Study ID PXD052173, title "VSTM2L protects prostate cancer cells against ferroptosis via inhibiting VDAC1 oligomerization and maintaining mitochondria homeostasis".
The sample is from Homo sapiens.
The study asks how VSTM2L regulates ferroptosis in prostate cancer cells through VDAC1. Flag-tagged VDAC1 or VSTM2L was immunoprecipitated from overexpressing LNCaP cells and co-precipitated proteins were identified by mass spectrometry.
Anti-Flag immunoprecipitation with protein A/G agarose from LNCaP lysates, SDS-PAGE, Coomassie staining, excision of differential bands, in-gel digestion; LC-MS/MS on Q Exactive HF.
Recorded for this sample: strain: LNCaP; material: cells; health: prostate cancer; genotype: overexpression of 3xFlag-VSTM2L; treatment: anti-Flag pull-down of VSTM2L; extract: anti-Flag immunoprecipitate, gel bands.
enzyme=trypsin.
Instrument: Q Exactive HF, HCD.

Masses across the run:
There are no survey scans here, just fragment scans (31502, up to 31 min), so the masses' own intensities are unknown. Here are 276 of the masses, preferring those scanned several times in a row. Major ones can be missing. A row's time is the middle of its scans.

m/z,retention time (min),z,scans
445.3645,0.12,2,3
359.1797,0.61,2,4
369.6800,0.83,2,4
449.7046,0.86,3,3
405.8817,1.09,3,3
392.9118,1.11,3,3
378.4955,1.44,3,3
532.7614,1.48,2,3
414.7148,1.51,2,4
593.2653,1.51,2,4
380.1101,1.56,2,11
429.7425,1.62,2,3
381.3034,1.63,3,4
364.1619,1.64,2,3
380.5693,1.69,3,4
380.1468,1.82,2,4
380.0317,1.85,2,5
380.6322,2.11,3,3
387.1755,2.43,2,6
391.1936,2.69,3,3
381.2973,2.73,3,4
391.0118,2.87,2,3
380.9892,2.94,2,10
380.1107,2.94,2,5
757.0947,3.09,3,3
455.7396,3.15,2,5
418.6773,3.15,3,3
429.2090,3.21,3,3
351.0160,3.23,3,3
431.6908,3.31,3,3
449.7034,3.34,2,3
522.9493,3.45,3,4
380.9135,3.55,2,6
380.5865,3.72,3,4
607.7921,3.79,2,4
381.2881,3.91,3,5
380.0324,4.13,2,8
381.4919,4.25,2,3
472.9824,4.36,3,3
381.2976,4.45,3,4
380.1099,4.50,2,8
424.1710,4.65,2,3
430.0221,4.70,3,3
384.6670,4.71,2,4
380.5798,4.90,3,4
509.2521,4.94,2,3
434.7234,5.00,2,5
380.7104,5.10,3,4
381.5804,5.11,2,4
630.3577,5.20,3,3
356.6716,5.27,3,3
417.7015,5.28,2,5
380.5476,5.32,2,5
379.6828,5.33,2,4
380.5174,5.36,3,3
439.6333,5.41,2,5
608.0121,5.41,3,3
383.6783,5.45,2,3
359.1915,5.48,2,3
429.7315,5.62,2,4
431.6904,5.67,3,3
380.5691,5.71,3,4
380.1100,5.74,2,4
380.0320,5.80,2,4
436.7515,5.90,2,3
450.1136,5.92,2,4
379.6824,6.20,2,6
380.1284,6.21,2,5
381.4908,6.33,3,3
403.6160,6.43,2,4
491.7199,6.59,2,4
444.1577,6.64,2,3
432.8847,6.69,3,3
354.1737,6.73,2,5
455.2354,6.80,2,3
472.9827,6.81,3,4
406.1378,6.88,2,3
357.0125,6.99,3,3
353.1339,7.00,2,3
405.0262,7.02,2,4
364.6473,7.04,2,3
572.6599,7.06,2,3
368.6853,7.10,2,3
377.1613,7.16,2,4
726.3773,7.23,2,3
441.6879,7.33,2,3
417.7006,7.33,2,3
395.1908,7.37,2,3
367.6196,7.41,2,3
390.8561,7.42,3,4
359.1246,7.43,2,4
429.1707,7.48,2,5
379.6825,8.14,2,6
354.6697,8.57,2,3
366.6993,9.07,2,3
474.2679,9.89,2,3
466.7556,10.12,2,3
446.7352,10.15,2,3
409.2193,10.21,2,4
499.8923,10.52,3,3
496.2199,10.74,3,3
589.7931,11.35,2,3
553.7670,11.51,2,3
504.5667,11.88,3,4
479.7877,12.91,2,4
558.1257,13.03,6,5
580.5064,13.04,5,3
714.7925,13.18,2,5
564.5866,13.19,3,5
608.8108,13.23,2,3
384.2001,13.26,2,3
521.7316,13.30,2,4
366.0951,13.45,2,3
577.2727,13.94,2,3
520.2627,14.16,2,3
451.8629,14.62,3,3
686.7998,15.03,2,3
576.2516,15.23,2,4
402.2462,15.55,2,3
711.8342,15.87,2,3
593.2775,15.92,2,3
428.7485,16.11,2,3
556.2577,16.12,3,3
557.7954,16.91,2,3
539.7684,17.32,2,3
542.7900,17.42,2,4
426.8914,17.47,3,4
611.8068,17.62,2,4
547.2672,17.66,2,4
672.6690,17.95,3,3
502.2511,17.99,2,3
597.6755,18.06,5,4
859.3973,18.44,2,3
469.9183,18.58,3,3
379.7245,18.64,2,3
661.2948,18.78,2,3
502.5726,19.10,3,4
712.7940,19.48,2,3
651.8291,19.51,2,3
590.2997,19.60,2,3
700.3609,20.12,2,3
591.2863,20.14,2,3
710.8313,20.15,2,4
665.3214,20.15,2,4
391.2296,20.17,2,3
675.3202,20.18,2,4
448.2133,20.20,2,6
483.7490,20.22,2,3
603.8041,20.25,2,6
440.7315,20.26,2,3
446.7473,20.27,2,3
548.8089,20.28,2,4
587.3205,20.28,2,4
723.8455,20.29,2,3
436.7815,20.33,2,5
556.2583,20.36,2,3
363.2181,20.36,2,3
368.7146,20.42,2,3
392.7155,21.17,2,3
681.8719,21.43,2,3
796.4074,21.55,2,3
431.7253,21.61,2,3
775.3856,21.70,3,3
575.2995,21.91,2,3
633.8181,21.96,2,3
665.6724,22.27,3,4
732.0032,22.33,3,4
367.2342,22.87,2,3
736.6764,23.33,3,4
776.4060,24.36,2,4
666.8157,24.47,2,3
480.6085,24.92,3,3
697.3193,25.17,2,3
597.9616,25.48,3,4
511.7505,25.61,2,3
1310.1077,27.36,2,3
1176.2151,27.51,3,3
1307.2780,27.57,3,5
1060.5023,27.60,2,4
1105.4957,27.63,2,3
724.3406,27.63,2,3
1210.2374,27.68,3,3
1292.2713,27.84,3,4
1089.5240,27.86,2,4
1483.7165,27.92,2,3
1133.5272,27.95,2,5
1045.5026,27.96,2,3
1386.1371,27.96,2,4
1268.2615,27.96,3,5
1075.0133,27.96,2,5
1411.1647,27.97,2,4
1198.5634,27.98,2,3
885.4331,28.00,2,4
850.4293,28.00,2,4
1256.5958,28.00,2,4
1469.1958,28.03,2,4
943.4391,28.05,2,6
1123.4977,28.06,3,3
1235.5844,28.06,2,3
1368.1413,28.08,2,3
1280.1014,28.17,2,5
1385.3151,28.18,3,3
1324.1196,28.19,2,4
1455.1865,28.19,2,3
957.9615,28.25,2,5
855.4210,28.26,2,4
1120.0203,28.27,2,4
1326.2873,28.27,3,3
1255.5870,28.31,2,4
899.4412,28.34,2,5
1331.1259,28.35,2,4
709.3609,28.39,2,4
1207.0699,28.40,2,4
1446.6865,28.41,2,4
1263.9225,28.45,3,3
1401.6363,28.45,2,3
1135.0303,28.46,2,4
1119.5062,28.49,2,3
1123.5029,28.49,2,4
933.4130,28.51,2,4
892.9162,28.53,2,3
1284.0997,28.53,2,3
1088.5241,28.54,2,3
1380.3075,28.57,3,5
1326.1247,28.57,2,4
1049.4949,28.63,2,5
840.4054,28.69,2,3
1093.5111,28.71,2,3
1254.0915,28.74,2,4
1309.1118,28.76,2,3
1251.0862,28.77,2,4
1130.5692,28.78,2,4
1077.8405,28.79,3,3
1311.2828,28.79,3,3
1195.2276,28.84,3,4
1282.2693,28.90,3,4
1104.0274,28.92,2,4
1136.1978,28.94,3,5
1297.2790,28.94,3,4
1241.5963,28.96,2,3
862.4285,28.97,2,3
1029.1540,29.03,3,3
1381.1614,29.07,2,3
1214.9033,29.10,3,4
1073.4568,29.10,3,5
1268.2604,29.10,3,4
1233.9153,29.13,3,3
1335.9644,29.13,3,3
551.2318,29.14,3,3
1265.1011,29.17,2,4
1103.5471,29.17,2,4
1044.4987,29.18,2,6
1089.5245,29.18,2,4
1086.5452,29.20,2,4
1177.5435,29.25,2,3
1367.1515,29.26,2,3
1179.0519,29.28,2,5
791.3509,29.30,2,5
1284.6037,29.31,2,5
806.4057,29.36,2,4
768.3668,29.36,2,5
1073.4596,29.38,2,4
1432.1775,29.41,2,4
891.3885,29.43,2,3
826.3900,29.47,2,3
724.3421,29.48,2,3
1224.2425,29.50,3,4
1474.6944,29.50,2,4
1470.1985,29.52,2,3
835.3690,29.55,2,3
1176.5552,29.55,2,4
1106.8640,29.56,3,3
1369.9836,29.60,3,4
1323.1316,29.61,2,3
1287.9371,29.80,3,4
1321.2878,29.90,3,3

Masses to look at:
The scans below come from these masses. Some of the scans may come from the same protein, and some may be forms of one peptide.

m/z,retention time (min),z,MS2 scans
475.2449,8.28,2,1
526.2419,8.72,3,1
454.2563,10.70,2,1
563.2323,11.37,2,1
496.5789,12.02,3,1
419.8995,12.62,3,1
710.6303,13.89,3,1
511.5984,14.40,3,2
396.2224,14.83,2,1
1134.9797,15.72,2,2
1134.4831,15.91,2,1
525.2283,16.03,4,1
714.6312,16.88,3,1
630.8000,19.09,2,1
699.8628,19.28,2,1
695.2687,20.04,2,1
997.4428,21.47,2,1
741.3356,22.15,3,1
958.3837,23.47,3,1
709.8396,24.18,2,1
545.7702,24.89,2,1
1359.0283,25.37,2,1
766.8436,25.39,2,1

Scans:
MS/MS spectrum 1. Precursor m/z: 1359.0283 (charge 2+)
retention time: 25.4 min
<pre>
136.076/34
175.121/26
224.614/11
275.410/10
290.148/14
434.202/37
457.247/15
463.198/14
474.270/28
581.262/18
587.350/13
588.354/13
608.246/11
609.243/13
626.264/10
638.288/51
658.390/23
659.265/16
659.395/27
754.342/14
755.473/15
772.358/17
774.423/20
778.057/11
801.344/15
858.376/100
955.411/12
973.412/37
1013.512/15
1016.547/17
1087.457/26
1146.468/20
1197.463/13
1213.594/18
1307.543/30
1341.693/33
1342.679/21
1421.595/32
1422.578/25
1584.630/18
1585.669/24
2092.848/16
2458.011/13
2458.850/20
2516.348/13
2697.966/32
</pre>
Peaks accounted for:
- imm Y, 136.076
- y1, 175.121
- y2, 290.148
- y4, 434.202
- b6, 463.198
- y5, 581.262
- b7-H2O, 608.246
- b7, 626.264
- y6, 638.288
- y7, 801.344
- y8, 858.376
- y9-H2O, 955.411
- y9, 973.412
- y10, 1087.457
- y12, 1307.543
- y13, 1421.595
- y14, 1584.630
Rank 1: GAYGGGYGGYDDYNGYNDGYGFGSDR
Assignment confidence: very strong

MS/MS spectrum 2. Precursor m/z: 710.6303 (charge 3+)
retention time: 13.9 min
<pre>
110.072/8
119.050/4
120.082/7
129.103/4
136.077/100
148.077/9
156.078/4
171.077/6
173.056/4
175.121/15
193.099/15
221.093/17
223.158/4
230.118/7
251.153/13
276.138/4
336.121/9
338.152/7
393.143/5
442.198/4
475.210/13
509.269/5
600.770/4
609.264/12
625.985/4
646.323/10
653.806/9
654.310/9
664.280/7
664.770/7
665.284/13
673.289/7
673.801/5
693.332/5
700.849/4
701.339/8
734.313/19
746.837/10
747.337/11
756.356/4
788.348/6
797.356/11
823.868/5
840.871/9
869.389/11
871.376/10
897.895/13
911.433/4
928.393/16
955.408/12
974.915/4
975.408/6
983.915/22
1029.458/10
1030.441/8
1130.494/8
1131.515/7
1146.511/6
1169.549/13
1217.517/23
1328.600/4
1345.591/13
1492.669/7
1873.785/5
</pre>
Peaks accounted for:
- imm H, 110.072
- imm F, 120.082
- imm Y, 136.077
- int(GD), 173.056
- y1, 175.121
- a2, 193.099
- b2, 221.093
- int(FQ), 276.138
- b3, 336.121
- y2, 338.152
- b4, 393.143
- y3, 475.210
- y10++, 609.264
- y11-H2O++, 664.280
- y11-NH3++, 664.770
- y11++, 673.289
- y5, 734.313
- y12++, 746.837
- y12++ 13C, 747.337
- y13-H2O++, 788.348
- y13++, 797.356
- y14++, 840.871
- y15++, 869.389
- y6, 871.376
- y16++, 897.895
- y7, 928.393
- y17++, 955.408
- y18-H2O++, 974.915
- y18-NH3++, 975.408
- y18++, 983.915
- y8, 1029.458
- y9, 1130.494
- y10, 1217.517
- y11, 1345.591
- y12, 1492.669
Rank 1: YGDGGSTFQSTTGHC[+57.0215]VHM[+31.9898]R
Assignment confidence: strong

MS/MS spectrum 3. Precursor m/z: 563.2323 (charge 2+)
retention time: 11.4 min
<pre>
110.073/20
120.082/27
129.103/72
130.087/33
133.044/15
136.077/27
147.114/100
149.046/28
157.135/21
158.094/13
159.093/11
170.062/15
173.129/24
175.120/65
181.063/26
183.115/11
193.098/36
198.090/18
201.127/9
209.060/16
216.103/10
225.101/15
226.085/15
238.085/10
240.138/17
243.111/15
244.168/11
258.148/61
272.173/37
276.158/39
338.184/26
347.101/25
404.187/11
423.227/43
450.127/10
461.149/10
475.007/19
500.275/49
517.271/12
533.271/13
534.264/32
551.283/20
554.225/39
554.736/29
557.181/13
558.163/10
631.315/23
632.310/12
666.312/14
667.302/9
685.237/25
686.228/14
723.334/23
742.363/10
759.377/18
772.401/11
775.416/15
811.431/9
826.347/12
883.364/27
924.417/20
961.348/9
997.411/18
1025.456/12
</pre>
Peaks accounted for:
- imm F, 120.082
- y1-H2O, 129.103
- y1-NH3, 130.087
- imm C(cam), 133.044
- y1, 147.114
- b2-H2O, 225.101
- b2-NH3, 226.085
- b2, 243.111
- y2-H2O, 258.148
- y2, 276.158
- y3, 423.227
- int(C[+57.0215]D[+57.0215]Q), 461.149
- y4-H2O, 533.271
- y4-NH3, 534.264
- y4, 551.283
- precursor-H2O++, 554.225
- precursor-NH3++, 554.736
- b4-H2O, 557.181
- b4-NH3, 558.163
- b5-H2O, 685.237
- b5-NH3, 686.228
- y5, 723.334
- y6, 883.364
- b7-H2O, 961.348
- y7, 997.411
Rank 1: QNC[+57.0215]D[+57.0215]QFEK
Assignment confidence: strong

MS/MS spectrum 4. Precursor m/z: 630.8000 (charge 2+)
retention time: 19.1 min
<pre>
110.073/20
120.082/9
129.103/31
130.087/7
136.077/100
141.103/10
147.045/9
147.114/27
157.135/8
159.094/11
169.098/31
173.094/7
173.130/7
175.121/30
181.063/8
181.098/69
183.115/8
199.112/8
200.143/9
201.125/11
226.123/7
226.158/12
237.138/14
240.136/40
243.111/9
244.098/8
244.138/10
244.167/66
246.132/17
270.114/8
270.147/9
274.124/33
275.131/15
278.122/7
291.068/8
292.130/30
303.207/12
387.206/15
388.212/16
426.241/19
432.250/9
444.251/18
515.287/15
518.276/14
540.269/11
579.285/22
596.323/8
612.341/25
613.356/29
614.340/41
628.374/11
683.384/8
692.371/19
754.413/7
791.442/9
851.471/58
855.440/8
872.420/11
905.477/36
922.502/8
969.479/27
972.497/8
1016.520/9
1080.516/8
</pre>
Peaks accounted for:
- y1-H2O, 129.103
- y1-NH3, 130.087
- imm Y, 136.077
- y1, 147.114
- b2-H2O, 274.124
- b2, 292.130
- y3, 303.207
- y4, 432.250
- y5-CH4SO, 515.287
- y9-H2O++, 540.269
- y5, 579.285
- y6-CH4SO, 628.374
- y6, 692.371
- y7-CH4SO, 791.442
- y7, 855.440
- y8-CH4SO, 905.477
- y8, 969.479
- y9-NH3, 1080.516
Rank 1: YQNYIM[+15.9949]EGVK
Assignment confidence: very strong

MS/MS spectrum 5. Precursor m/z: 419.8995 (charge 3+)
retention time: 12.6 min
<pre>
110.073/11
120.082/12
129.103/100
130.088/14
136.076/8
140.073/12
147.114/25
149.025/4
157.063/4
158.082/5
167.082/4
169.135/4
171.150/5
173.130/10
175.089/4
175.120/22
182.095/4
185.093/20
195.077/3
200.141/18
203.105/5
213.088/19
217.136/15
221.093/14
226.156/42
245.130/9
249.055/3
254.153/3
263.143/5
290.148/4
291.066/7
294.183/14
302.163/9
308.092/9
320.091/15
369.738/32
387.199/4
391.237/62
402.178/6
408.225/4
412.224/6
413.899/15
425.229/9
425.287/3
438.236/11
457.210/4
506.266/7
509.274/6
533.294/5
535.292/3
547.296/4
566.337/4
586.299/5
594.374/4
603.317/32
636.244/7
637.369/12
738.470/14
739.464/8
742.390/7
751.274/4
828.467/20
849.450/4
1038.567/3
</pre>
Peaks accounted for:
- imm F, 120.082
- y1-H2O, 129.103
- y1-NH3, 130.088
- y1, 147.114
- a2, 203.105
- b2-H2O, 213.088
- y2, 294.183
- y5++, 302.163
- y3, 391.237
- b4-H2O, 412.224
- precursor-H2O+++, 413.899
- b8-H2O++, 425.229
- int(AKPK), 425.287
- int(PKPD), 438.236
- int(PDPF), 457.210
- y4, 506.266
- b5-H2O, 509.274
- int(PKPDP), 535.292
- b10-H2O++, 547.296
- y5, 603.317
- b6-H2O, 637.369
- y7, 828.467
- b8-H2O, 849.450
Rank 1: ETAKPKPDPFK
Assignment confidence: very strong

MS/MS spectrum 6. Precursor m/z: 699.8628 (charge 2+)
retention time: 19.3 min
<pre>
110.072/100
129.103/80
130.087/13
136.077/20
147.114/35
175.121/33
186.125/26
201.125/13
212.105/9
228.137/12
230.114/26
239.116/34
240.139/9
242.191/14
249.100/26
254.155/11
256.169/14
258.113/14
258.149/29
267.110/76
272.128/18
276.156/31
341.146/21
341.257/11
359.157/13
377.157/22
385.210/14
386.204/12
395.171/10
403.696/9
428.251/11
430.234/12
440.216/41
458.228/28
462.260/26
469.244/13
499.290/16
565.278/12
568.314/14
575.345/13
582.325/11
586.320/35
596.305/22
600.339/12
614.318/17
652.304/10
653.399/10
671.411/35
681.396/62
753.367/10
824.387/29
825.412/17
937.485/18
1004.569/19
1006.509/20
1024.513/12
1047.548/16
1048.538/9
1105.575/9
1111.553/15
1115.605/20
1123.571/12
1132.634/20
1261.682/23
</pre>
Peaks accounted for:
- imm H, 110.072
- y1-H2O, 129.103
- y1-NH3, 130.087
- y1, 147.114
- int(LS), 201.125
- int(EQ-CO), 230.114
- a2, 239.116
- b2-H2O, 249.100
- int(EQ), 258.113
- y2-H2O, 258.149
- b2, 267.110
- y2, 276.156
- b3-H2O, 377.157
- int(QGLS), 386.204
- b3, 395.171
- b8-H2O++, 403.696
- y4, 462.260
- b9++, 469.244
- b5, 565.278
- y5, 575.345
- b6, 652.304
- b7, 753.367
- b8, 824.387
- b9, 937.485
- y10, 1004.569
- b10-H2O, 1006.509
- b10, 1024.513
- b11-H2O, 1105.575
- y11-NH3, 1115.605
- b11, 1123.571
- y11, 1132.634
- y12, 1261.682
Rank 1: HEQGLSTALSVEK
Assignment confidence: very strong

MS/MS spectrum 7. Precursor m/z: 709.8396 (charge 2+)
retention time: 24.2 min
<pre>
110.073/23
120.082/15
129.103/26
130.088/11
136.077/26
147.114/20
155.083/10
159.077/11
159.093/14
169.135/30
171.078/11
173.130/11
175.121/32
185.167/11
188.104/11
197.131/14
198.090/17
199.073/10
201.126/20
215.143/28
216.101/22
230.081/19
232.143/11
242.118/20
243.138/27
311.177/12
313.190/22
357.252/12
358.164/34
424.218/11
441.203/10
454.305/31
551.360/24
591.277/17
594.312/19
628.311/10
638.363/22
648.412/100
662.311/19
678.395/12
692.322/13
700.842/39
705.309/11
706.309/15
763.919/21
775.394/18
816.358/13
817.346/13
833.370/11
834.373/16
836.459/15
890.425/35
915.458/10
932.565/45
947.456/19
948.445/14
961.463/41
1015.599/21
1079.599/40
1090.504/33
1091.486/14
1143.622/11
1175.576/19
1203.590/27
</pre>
Peaks accounted for: none made
Rank 1: none found

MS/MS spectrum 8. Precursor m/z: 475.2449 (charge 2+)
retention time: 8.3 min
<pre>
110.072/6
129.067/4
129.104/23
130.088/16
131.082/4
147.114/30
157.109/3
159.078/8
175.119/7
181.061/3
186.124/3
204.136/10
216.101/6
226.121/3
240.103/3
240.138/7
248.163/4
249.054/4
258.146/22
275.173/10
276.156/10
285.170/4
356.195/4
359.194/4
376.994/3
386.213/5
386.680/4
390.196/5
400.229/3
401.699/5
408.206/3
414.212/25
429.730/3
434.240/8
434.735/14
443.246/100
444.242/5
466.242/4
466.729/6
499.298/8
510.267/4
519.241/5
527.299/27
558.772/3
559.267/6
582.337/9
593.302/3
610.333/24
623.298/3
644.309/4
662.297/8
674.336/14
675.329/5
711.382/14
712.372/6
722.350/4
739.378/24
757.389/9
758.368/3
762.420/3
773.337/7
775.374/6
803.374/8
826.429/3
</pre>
Peaks accounted for:
- y1-H2O, 129.104
- y1-NH3, 130.088
- y1, 147.114
- y2-H2O, 258.146
- y2, 276.156
- b2, 285.170
- y3-CH4SO, 359.194
- b3, 414.212
- precursor-CH4SO++, 443.246
- precursor-H2O++, 466.242
- precursor-NH3++, 466.729
- b4-NH3, 510.267
- b4, 527.299
- b5-CH4SO, 610.333
- b5, 674.336
- b6-CH4SO, 739.378
- y6-H2O, 775.374
- b6, 803.374
Rank 1: RQELM[+15.9949]EK
Assignment confidence: very strong

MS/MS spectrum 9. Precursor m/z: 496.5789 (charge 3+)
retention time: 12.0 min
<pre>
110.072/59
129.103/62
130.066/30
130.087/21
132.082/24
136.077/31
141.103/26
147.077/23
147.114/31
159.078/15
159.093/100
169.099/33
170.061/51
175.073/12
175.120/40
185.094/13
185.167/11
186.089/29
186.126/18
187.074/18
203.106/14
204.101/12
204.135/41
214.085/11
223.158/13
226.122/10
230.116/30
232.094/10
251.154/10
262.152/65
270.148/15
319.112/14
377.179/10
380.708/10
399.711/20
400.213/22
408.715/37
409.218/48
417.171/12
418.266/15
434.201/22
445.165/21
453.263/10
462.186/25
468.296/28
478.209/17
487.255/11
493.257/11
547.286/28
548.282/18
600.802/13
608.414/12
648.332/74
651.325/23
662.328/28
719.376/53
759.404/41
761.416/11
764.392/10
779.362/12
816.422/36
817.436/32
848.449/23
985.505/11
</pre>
Peaks accounted for:
- imm H, 110.072
- y1-H2O, 129.103
- y1-NH3, 130.087
- y1, 147.114
- imm W, 159.093
- y2-H2O, 186.126
- y2, 204.135
- y4, 418.266
- y9++, 493.257
- y10-H2O++, 548.282
- y11++, 600.802
- y12++, 651.325
- y7, 761.416
- y8, 848.449
- y9, 985.505
Rank 1: WTSQHSNTQTLGK
Assignment confidence: very strong

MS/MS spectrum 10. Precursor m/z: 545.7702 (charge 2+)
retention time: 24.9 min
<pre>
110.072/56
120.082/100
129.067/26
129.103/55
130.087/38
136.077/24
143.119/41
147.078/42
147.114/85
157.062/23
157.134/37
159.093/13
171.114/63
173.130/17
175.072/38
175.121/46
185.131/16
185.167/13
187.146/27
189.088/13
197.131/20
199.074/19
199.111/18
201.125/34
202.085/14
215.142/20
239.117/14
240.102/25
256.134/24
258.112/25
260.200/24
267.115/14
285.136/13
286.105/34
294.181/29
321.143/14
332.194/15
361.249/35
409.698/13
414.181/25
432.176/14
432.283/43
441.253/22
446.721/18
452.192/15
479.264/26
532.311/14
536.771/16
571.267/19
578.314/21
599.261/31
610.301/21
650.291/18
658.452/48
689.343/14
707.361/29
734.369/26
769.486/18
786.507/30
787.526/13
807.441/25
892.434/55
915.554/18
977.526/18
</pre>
Peaks accounted for:
- imm H, 110.072
- imm F, 120.082
- y1-H2O, 129.103
- y1-NH3, 130.087
- y1, 147.114
- a2, 171.114
- b2, 199.111
- b3, 256.134
- y2, 294.181
- y6-NH3++, 409.698
- int(EHF), 414.181
- y3, 441.253
- y7++, 446.721
- int(GQEH), 452.192
- precursor-H2O++, 536.771
- y4, 578.314
- b6, 650.291
- y5-H2O, 689.343
- y5, 707.361
- y7, 892.434
Rank 1: [+27.9949]-GIGQEHFFK
Assignment confidence: moderate

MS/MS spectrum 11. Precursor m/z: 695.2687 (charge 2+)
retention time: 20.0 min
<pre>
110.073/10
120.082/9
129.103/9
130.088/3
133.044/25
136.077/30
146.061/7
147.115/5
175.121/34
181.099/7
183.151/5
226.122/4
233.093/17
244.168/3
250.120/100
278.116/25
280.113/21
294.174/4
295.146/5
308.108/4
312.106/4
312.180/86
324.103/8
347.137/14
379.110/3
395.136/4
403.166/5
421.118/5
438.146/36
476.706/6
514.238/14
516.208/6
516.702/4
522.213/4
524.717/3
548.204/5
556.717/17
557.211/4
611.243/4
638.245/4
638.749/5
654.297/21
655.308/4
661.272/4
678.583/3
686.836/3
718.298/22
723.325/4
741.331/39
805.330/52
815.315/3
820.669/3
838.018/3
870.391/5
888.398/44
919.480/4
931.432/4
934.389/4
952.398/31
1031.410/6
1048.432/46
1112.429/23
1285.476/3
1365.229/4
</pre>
Peaks accounted for:
- imm H, 110.073
- imm F, 120.082
- imm C(cam), 133.044
- imm Y, 136.077
- y1, 175.121
- a2, 250.120
- b2, 278.116
- int(C[+57.0215]F-CO), 280.113
- int(C[+57.0215]F), 308.108
- y2, 312.180
- int(YC[+57.0215]), 324.103
- y7++, 403.166
- b3-NH3, 421.118
- b3, 438.146
- y8++, 476.706
- y4, 514.238
- y9-CH4SO++, 524.717
- y9-NH3++, 548.204
- y9++, 556.717
- y10++, 638.245
- y10++ 13C, 638.749
- y6-CH4SO, 654.297
- y5, 661.272
- y6, 718.298
- y7-CH4SO, 741.331
- y7, 805.330
- y8-CH4SO, 888.398
- y8-H2O, 934.389
- y8, 952.398
- y9-CH4SO, 1048.432
- y9, 1112.429
Rank 1: NYC[+57.0215]FSGM[+15.9949]SDHR
Assignment confidence: very strong

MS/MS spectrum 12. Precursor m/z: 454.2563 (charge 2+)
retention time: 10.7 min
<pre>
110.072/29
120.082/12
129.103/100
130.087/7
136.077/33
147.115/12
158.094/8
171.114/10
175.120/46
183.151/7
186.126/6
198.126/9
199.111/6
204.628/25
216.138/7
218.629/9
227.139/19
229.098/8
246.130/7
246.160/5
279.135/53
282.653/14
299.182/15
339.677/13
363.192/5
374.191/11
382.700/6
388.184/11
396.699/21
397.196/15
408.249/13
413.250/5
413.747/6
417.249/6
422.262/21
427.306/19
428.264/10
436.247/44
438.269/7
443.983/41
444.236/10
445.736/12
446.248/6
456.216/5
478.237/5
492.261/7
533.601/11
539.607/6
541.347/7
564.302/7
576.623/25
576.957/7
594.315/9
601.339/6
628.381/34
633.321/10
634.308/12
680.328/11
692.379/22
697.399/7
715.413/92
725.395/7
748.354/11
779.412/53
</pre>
Peaks accounted for:
- y1-NH3, 158.094
- y1, 175.120
- b2-H2O, 198.126
- b2-NH3, 199.111
- b2, 216.138
- y2, 246.160
- precursor-CH4SO++, 422.262
- y4-CH4SO, 428.264
- precursor-NH3++, 445.736
- y4, 492.261
- y5-CH4SO, 541.347
- y6-CH4SO, 628.381
- y6, 692.379
- y7-CH4SO, 715.413
- y7, 779.412
Rank 1: KSSLM[+15.9949]VAR
Assignment confidence: very strong

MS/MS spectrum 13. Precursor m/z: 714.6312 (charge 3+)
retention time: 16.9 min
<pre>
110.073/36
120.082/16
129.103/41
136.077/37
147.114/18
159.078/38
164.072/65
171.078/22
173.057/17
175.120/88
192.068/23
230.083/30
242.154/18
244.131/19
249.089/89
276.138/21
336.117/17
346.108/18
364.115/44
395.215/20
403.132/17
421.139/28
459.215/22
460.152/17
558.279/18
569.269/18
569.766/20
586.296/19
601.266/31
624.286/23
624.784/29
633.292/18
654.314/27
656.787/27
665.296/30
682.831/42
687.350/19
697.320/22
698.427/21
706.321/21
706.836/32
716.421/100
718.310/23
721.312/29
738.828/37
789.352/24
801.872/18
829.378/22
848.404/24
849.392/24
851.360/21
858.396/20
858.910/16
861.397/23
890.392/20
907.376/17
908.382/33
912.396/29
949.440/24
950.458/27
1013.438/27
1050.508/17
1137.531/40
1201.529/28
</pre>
Peaks accounted for:
- imm H, 110.073
- imm F, 120.082
- imm Y, 136.077
- int(TG), 159.078
- a1, 164.072
- int(GD), 173.057
- y1, 175.120
- b1, 192.068
- b2, 249.089
- int(FQ), 276.138
- a3, 336.117
- b3-H2O, 346.108
- b3, 364.115
- y3-CH4SO, 395.215
- b4-H2O, 403.132
- b4, 421.139
- y3, 459.215
- b5-H2O, 460.152
- y4, 558.279
- y10-CH4SO++, 569.269
- y10-CH4SO++ 13C, 569.766
- y10++, 601.266
- y11-CH4SO++, 633.292
- y5-CH4SO, 654.314
- y11-NH3++, 656.787
- y11++, 665.296
- y5, 718.310
- y12++, 738.828
- y13++, 789.352
- y7, 912.396
- y8-CH4SO, 949.440
- y8, 1013.438
- y10-CH4SO, 1137.531
- y10, 1201.529
Rank 1: [+27.9949]-YGDGGSTFQSTTGHC[+57.0215]VHM[+15.9949]R
Assignment confidence: strong

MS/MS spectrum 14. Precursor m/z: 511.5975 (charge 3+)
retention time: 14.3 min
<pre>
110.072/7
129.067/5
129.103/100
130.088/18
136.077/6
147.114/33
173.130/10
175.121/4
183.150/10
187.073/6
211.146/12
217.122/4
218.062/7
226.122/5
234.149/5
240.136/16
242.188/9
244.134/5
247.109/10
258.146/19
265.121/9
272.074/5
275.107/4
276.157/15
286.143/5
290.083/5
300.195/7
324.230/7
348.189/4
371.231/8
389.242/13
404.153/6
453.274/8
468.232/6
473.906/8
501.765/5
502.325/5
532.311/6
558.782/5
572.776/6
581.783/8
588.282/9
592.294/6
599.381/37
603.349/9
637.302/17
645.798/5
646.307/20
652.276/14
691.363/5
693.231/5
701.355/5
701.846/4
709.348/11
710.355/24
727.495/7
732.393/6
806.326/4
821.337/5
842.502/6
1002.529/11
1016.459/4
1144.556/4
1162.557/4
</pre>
Peaks accounted for:
- y1-H2O, 129.103
- y1-NH3, 130.088
- y1, 147.114
- int(PL-CO), 183.150
- int(PL), 211.146
- b2, 242.188
- y2-H2O, 258.146
- int(EC[+57.0215]-H2O), 272.074
- y2, 276.157
- int(EC[+57.0215]), 290.083
- y5++, 300.195
- int(PLL), 324.230
- b3, 371.231
- y3, 389.242
- int(PLLE), 453.274
- y11+++, 473.906
- y8++, 501.765
- y4, 502.325
- b9++, 572.776
- y9++, 581.783
- y5, 599.381
- y10-H2O++, 637.302
- y10++, 646.307
- y11-H2O++, 701.355
- y11-NH3++, 701.846
- y11++, 710.355
- b6, 806.326
- y7, 842.502
- y8, 1002.529
- b9, 1144.556
- y9, 1162.557
Rank 1: LKEC[+57.0215]C[+57.0215]DKPLLEK
Assignment confidence: very strong

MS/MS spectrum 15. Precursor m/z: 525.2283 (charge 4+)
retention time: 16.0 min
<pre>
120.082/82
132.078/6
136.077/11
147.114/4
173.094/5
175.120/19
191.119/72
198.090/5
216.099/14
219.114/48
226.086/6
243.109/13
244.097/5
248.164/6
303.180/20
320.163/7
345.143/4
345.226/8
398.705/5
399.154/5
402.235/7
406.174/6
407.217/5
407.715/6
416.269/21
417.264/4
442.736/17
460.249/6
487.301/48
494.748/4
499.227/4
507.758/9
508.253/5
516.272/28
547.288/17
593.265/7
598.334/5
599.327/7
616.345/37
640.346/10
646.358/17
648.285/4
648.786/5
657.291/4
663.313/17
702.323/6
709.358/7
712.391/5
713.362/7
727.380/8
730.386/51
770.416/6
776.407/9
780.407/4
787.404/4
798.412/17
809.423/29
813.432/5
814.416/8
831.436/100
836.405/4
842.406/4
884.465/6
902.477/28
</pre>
Relative to scan 2, this peptide measures about 31.98 Da lighter. The peaks in common include that scan's y1. Moved by the same mass, divided by the ion's charge: that scan's y5 to 702.323, y10++ to 593.265, y11++ to 657.291.
Peaks accounted for:
- imm F, 120.082
- imm Y, 136.077
- y1, 175.120
- y8++, 499.227
- y10++, 593.265
- y11-H2O++, 648.285
- y11-NH3++, 648.786
- y11++, 657.291
- y5, 702.323
Rank 1: YGDGGSTFQSTTGHC[+57.0215]VHMR
Assignment confidence: strong

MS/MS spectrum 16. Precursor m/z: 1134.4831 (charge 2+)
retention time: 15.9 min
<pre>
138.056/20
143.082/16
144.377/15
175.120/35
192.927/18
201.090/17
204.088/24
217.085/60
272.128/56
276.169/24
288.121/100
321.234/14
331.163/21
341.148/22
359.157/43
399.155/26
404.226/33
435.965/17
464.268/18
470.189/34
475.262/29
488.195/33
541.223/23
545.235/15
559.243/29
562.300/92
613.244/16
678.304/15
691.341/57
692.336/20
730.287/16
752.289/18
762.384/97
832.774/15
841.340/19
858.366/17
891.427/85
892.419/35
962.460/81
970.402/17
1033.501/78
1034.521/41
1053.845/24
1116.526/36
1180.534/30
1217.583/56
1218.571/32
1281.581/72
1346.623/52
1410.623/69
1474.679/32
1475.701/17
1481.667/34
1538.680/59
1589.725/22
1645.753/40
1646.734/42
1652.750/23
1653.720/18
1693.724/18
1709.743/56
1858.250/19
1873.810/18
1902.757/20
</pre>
Peaks accounted for:
- int(AA), 143.082
- y1, 175.120
- int(EA), 201.090
- b2, 217.085
- int(EAA), 272.128
- y2, 276.169
- b3, 288.121
- a4, 331.163
- b4-H2O, 341.148
- b4, 359.157
- y3, 404.226
- b5-H2O, 470.189
- y4, 475.262
- b5, 488.195
- b6-H2O, 541.223
- b6, 559.243
- y5, 562.300
- y6, 691.341
- y7, 762.384
- b10-NH3, 841.340
- b10, 858.366
- y8, 891.427
- y9, 962.460
- y10, 1033.501
- y11, 1180.534
- y12-CH4SO, 1217.583
- y12, 1281.581
- y13-CH4SO, 1346.623
- y13, 1410.623
- y15-CH4SO, 1474.679
- y14, 1481.667
- y15, 1538.680
- y17-CH4SO, 1645.753
- y16, 1652.750
- y17, 1709.743
Rank 1: SEAAEAGNGAETM[+15.9949]AAEAESAQTR
Assignment confidence: very strong

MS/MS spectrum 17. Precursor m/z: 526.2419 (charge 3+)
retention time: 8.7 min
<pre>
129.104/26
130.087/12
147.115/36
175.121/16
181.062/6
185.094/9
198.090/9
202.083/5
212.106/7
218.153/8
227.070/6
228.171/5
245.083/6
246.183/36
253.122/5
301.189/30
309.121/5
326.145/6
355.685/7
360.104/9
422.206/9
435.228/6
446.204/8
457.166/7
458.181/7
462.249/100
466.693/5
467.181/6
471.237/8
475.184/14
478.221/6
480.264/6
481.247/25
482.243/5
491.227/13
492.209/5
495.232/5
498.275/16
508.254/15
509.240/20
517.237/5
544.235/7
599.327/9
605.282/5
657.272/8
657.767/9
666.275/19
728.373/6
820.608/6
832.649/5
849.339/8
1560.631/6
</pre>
Peaks accounted for:
- y1-H2O, 129.104
- y1-NH3, 130.087
- y1, 147.115
- y2-H2O, 228.171
- y2, 246.183
- b6-H2O++, 355.685
- int(DED), 360.104
- b7++, 422.206
- b4, 471.237
- b8-NH3++, 478.221
- b9++, 544.235
- b5, 599.327
- y5, 605.282
- b11-H2O++, 657.272
- b11-NH3++, 657.767
- b11++, 666.275
- b6, 728.373
- y7, 849.339
Rank 1: QRGEKEDEDEDVK
Assignment confidence: very strong

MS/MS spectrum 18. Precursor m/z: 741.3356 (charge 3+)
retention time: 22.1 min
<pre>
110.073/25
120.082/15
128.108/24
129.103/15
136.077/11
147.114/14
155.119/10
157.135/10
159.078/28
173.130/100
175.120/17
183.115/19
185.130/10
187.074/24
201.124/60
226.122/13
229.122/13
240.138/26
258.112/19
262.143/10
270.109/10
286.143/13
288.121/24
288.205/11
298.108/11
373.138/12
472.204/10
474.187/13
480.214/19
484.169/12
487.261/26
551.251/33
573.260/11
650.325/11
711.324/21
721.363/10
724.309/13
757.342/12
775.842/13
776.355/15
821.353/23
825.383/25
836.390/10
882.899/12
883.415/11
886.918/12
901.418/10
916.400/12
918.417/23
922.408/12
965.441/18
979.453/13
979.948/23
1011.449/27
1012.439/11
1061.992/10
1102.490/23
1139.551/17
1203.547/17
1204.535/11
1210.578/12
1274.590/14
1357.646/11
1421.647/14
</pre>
Peaks accounted for:
- imm H, 110.073
- imm F, 120.082
- y1-H2O, 129.103
- y1, 147.114
- int(TG), 159.078
- a2, 173.130
- b2-H2O, 183.115
- int(GE), 187.074
- b2, 201.124
- int(VE), 229.122
- b3-H2O, 240.138
- int(GEA), 258.112
- y2, 262.143
- int(TGE-H2O), 270.109
- int(ADV), 286.143
- int(TGE), 288.121
- int(GEAD), 373.138
- y4, 480.214
- y5, 551.251
- b6, 573.260
- y6, 650.325
- y13++, 711.324
- y7, 721.363
- y14++, 775.842
- y15++, 825.383
- y8, 836.390
- y16++, 882.899
- y17++, 918.417
- y9, 965.441
- y19-CH4SO++, 979.453
- y19-CH4SO++ 13C, 979.948
- y19++, 1011.449
- y20++, 1061.992
- y10, 1102.490
- y11, 1203.547
- y12-CH4SO, 1210.578
- y12, 1274.590
- y13-CH4SO, 1357.646
- y13, 1421.647
Rank 1: VTGEADVEFATHEDAVAAM[+15.9949]S[+27.9949]K
Assignment confidence: strong

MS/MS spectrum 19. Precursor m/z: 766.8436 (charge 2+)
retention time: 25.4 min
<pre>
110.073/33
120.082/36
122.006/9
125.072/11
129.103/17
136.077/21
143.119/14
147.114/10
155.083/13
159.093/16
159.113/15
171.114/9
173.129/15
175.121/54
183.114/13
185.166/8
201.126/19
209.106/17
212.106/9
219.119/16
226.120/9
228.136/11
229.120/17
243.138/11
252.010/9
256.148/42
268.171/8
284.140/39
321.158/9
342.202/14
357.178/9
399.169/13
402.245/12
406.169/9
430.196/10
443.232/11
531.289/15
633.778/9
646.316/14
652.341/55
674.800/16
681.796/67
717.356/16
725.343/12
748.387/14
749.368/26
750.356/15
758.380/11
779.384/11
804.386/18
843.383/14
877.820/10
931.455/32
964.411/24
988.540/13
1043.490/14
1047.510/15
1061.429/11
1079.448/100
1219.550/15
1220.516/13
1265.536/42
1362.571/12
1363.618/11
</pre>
Peaks accounted for:
- a2, 143.119
- imm W, 159.093
- b2, 171.114
- y1, 175.121
- b3, 268.171
- int(EVQ), 357.178
- int(PWS[+27.9949]), 399.169
- y3, 402.245
- y4, 531.289
- y5, 646.316
- y11++, 681.796
- y6, 717.356
- y7, 804.386
- y8, 964.411
- y9-H2O, 1061.429
- y9, 1079.448
- y10, 1265.536
- y11, 1362.571
Rank 1: GLPWS[+27.9949]C[+57.0215]SADEVQR
Assignment confidence: strong

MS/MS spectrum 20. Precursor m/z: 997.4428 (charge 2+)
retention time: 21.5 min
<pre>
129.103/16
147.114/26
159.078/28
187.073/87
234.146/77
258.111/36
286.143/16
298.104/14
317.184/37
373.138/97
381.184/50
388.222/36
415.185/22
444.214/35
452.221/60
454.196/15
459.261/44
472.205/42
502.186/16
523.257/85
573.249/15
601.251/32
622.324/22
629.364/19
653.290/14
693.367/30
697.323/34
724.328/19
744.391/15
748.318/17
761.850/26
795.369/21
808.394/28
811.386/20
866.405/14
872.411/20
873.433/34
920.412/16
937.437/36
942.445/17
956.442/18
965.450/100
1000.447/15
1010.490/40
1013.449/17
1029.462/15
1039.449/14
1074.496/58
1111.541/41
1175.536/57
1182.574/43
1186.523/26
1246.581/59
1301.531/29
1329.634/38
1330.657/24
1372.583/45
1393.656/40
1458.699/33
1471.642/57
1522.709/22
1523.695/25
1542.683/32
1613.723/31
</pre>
Peaks accounted for:
- y1-H2O, 129.103
- y1, 147.114
- a2, 159.078
- b2, 187.073
- y2, 234.146
- b3, 258.111
- int(ADV), 286.143
- y3-CH4SO, 317.184
- b4, 373.138
- y3, 381.184
- y4-CH4SO, 388.222
- int(EADV), 415.185
- a5, 444.214
- y4, 452.221
- b5-H2O, 454.196
- y5-CH4SO, 459.261
- b5, 472.205
- y5, 523.257
- b6, 601.251
- y6, 622.324
- y7-CH4SO, 629.364
- y7, 693.367
- y13++, 697.323
- y8-CH4SO, 744.391
- b7, 748.318
- y14++, 761.850
- y8, 808.394
- y15++, 811.386
- y9-CH4SO, 873.433
- b9, 920.412
- y9, 937.437
- precursor-CH4SO++, 965.450
- b10-H2O, 1039.449
- y10, 1074.496
- y11-CH4SO, 1111.541
- y11, 1175.536
- b11, 1186.523
- y12, 1246.581
- b12, 1301.531
- b13, 1372.583
- y13, 1393.656
- y14-CH4SO, 1458.699
- b14, 1471.642
- y14, 1522.709
- b15, 1542.683
- b16, 1613.723
Rank 1: GEADVEFATHEDAVAAM[+15.9949]SK
Assignment confidence: very strong

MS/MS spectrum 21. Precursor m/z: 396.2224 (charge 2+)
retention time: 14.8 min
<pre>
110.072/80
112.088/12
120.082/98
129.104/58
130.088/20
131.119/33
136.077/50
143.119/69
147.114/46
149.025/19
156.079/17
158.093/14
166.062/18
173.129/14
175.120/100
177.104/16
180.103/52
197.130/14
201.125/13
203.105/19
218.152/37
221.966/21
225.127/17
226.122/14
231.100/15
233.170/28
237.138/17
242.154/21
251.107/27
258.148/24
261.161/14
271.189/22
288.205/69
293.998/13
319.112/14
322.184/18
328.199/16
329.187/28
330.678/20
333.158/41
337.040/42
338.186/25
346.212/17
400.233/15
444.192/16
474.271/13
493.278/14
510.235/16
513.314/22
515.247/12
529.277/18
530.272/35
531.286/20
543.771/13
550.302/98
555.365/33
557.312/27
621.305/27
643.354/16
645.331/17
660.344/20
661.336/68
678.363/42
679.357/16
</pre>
Peaks accounted for:
- imm F, 120.082
- y1-H2O, 129.104
- y1-NH3, 130.088
- y1, 147.114
- y2-NH3, 201.125
- y2, 218.152
- b2-NH3, 225.127
- b2, 242.154
- y3-H2O, 328.199
- y3-NH3, 329.187
- int(QGF), 333.158
- y3, 346.212
- y4, 493.278
- y5, 550.302
- y6-NH3, 661.336
- y6, 678.363
Rank 1: IQGFQAK
Assignment confidence: very strong

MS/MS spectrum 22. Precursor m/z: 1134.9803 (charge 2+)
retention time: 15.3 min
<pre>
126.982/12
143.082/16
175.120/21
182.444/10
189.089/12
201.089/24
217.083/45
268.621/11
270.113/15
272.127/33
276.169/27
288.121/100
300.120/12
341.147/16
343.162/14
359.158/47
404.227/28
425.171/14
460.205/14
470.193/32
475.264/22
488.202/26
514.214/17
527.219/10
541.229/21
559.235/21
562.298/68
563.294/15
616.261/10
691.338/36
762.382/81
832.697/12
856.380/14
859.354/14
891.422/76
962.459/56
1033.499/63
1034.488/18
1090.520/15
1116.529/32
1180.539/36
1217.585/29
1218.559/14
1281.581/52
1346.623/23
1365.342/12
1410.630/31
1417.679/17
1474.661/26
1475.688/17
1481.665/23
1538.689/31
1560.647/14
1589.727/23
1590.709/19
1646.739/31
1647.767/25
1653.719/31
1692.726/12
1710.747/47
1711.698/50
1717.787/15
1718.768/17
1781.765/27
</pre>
Compared with scan 16, the neutral mass is about 0.99 Da heavier. The peaks in common include scan 16's y8, y9, y10, y11, y12, y13, y14 and y15. Moved by the same mass: scan 16's b10 to 859.354, y16 to 1653.719, y17 to 1710.747.
Peaks accounted for:
- int(AA), 143.082
- y1, 175.120
- a2, 189.089
- int(EA), 201.089
- b2, 217.083
- b3-H2O, 270.113
- int(EAA), 272.127
- y2, 276.169
- b3, 288.121
- b4-H2O, 341.147
- int(AAEA), 343.162
- b4, 359.158
- y3, 404.227
- a5, 460.205
- b5-H2O, 470.193
- y4, 475.264
- b5, 488.202
- b6-H2O, 541.229
- b6, 559.235
- y5, 562.298
- b7, 616.261
- y6, 691.338
- y7, 762.382
- b10, 859.354
- y8, 891.422
- y9, 962.459
- y10, 1033.499
- y11-CH4SO, 1116.529
- y11, 1180.539
- y12-CH4SO, 1217.585
- y12, 1281.581
- y13-CH4SO, 1346.623
- y13, 1410.630
- y14, 1481.665
- y15, 1538.689
- y17-CH4SO, 1646.739
- y16, 1653.719
- y17-H2O, 1692.726
- y17, 1710.747
- y18, 1781.765
Rank 1: SEAAEAGN[+0.9840]GAETM[+15.9949]AAEAESAQTR
Assignment confidence: very strong

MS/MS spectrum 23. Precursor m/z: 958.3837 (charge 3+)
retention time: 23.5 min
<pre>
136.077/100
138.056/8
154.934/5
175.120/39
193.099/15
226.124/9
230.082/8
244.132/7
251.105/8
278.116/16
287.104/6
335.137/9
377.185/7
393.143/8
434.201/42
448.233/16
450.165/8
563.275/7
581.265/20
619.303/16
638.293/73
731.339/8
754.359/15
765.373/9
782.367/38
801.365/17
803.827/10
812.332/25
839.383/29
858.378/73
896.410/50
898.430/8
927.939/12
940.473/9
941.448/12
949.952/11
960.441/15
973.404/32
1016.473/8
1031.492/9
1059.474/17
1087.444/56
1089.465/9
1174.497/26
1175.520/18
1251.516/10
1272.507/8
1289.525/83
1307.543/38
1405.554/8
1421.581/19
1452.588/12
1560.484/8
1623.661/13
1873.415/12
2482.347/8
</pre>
Compared with scan 1, the neutral mass is about 156.09 Da heavier. Recurring here: scan 1's y4, y5, y6, y8, y9, y10, y12 and y13. Moved by the same mass: scan 1's b7 to 782.367 (b8 here).
Peaks accounted for:
- imm Y, 136.077
- y1, 175.120
- int(YN), 278.116
- int(YNG), 335.137
- y3, 377.185
- int(DYN), 393.143
- y4, 434.201
- b4, 448.233
- int(DYNG), 450.165
- y5, 581.265
- b7, 619.303
- y6, 638.293
- b8, 782.367
- y7, 801.365
- b16-NH3++, 803.827
- b16++, 812.332
- b9, 839.383
- y8, 858.378
- b10, 896.410
- y9, 973.404
- b11, 1059.474
- y10, 1087.444
- b12, 1174.497
- b13-NH3, 1272.507
- b13, 1289.525
- y12, 1307.543
- y13, 1421.581
- b14, 1452.588
- b16, 1623.661
Rank 1: RGAYGGGYGGYDDYNGYNDGYGFGSDR
Assignment confidence: very strong

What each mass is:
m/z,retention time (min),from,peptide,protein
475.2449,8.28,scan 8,RQELM[+15.9949]EK,AKAP8
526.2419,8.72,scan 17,QRGEKEDEDEDVK,AKAP8
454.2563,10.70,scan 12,KSSLM[+15.9949]VAR,AKAP8L
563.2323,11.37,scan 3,QNC[+57.0215]D[+57.0215]QFEK,"ALB of Bos taurus, a contaminant"
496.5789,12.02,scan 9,WTSQHSNTQTLGK,LARP1
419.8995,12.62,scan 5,ETAKPKPDPFK,AKAP8
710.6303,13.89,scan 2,YGDGGSTFQSTTGHC[+57.0215]VHM[+31.9898]R,HNRNPH1
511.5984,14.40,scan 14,LKEC[+57.0215]C[+57.0215]DKPLLEK,"ALB of Bos taurus, a contaminant"
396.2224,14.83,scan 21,IQGFQAK,TRIM26
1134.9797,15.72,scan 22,SEAAEAGN[+0.9840]GAETM[+15.9949]AAEAESAQTR,AKAP8
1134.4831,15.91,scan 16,SEAAEAGNGAETM[+15.9949]AAEAESAQTR,AKAP8
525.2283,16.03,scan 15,YGDGGSTFQSTTGHC[+57.0215]VHMR,HNRNPH1
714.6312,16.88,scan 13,[+27.9949]-YGDGGSTFQSTTGHC[+57.0215]VHM[+15.9949]R,HNRNPH1
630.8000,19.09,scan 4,YQNYIM[+15.9949]EGVK,RNF114
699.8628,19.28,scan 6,HEQGLSTALSVEK,RBM17
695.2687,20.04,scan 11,NYC[+57.0215]FSGM[+15.9949]SDHR,HNRNPH1 (or a close relative)
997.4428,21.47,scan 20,GEADVEFATHEDAVAAM[+15.9949]SK,HNRNPH1
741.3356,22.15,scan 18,VTGEADVEFATHEDAVAAM[+15.9949]S[+27.9949]K,HNRNPH1
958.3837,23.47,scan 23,RGAYGGGYGGYDDYNGYNDGYGFGSDR,HNRNPH1
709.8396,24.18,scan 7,unknown,-
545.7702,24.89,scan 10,[+27.9949]-GIGQEHFFK (uncertain),"AKAP8, if the peptide is right"
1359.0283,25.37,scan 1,GAYGGGYGGYDDYNGYNDGYGFGSDR,HNRNPH1
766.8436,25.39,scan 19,GLPWS[+27.9949]C[+57.0215]SADEVQR,HNRNPH1

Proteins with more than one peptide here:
- Scans 1, 2, 11, 13, 15, 18, 19, 20 and 23: 7 peptides of Heterogeneous nuclear ribonucleoprotein H (HNRNPH1, P31943). These scans cover residues 17-29, 233-259, 265-294 and 327-347 of its 449 residues. 1 of the peptides could also come from a close relative.
- Scans 3 and 14: 2 peptides of Albumin (ALB, P02769, Bos taurus), a common contaminant. These scans cover residues 298-309 and 413-420 of its 607 residues.
- Scans 5, 8, 16, 17 and 22: 4 peptides of A-kinase anchor protein 8 (AKAP8, O43823). These scans cover residues 356-368, 448-465 and 644-666 of its 692 residues. Scan 10 may belong here too.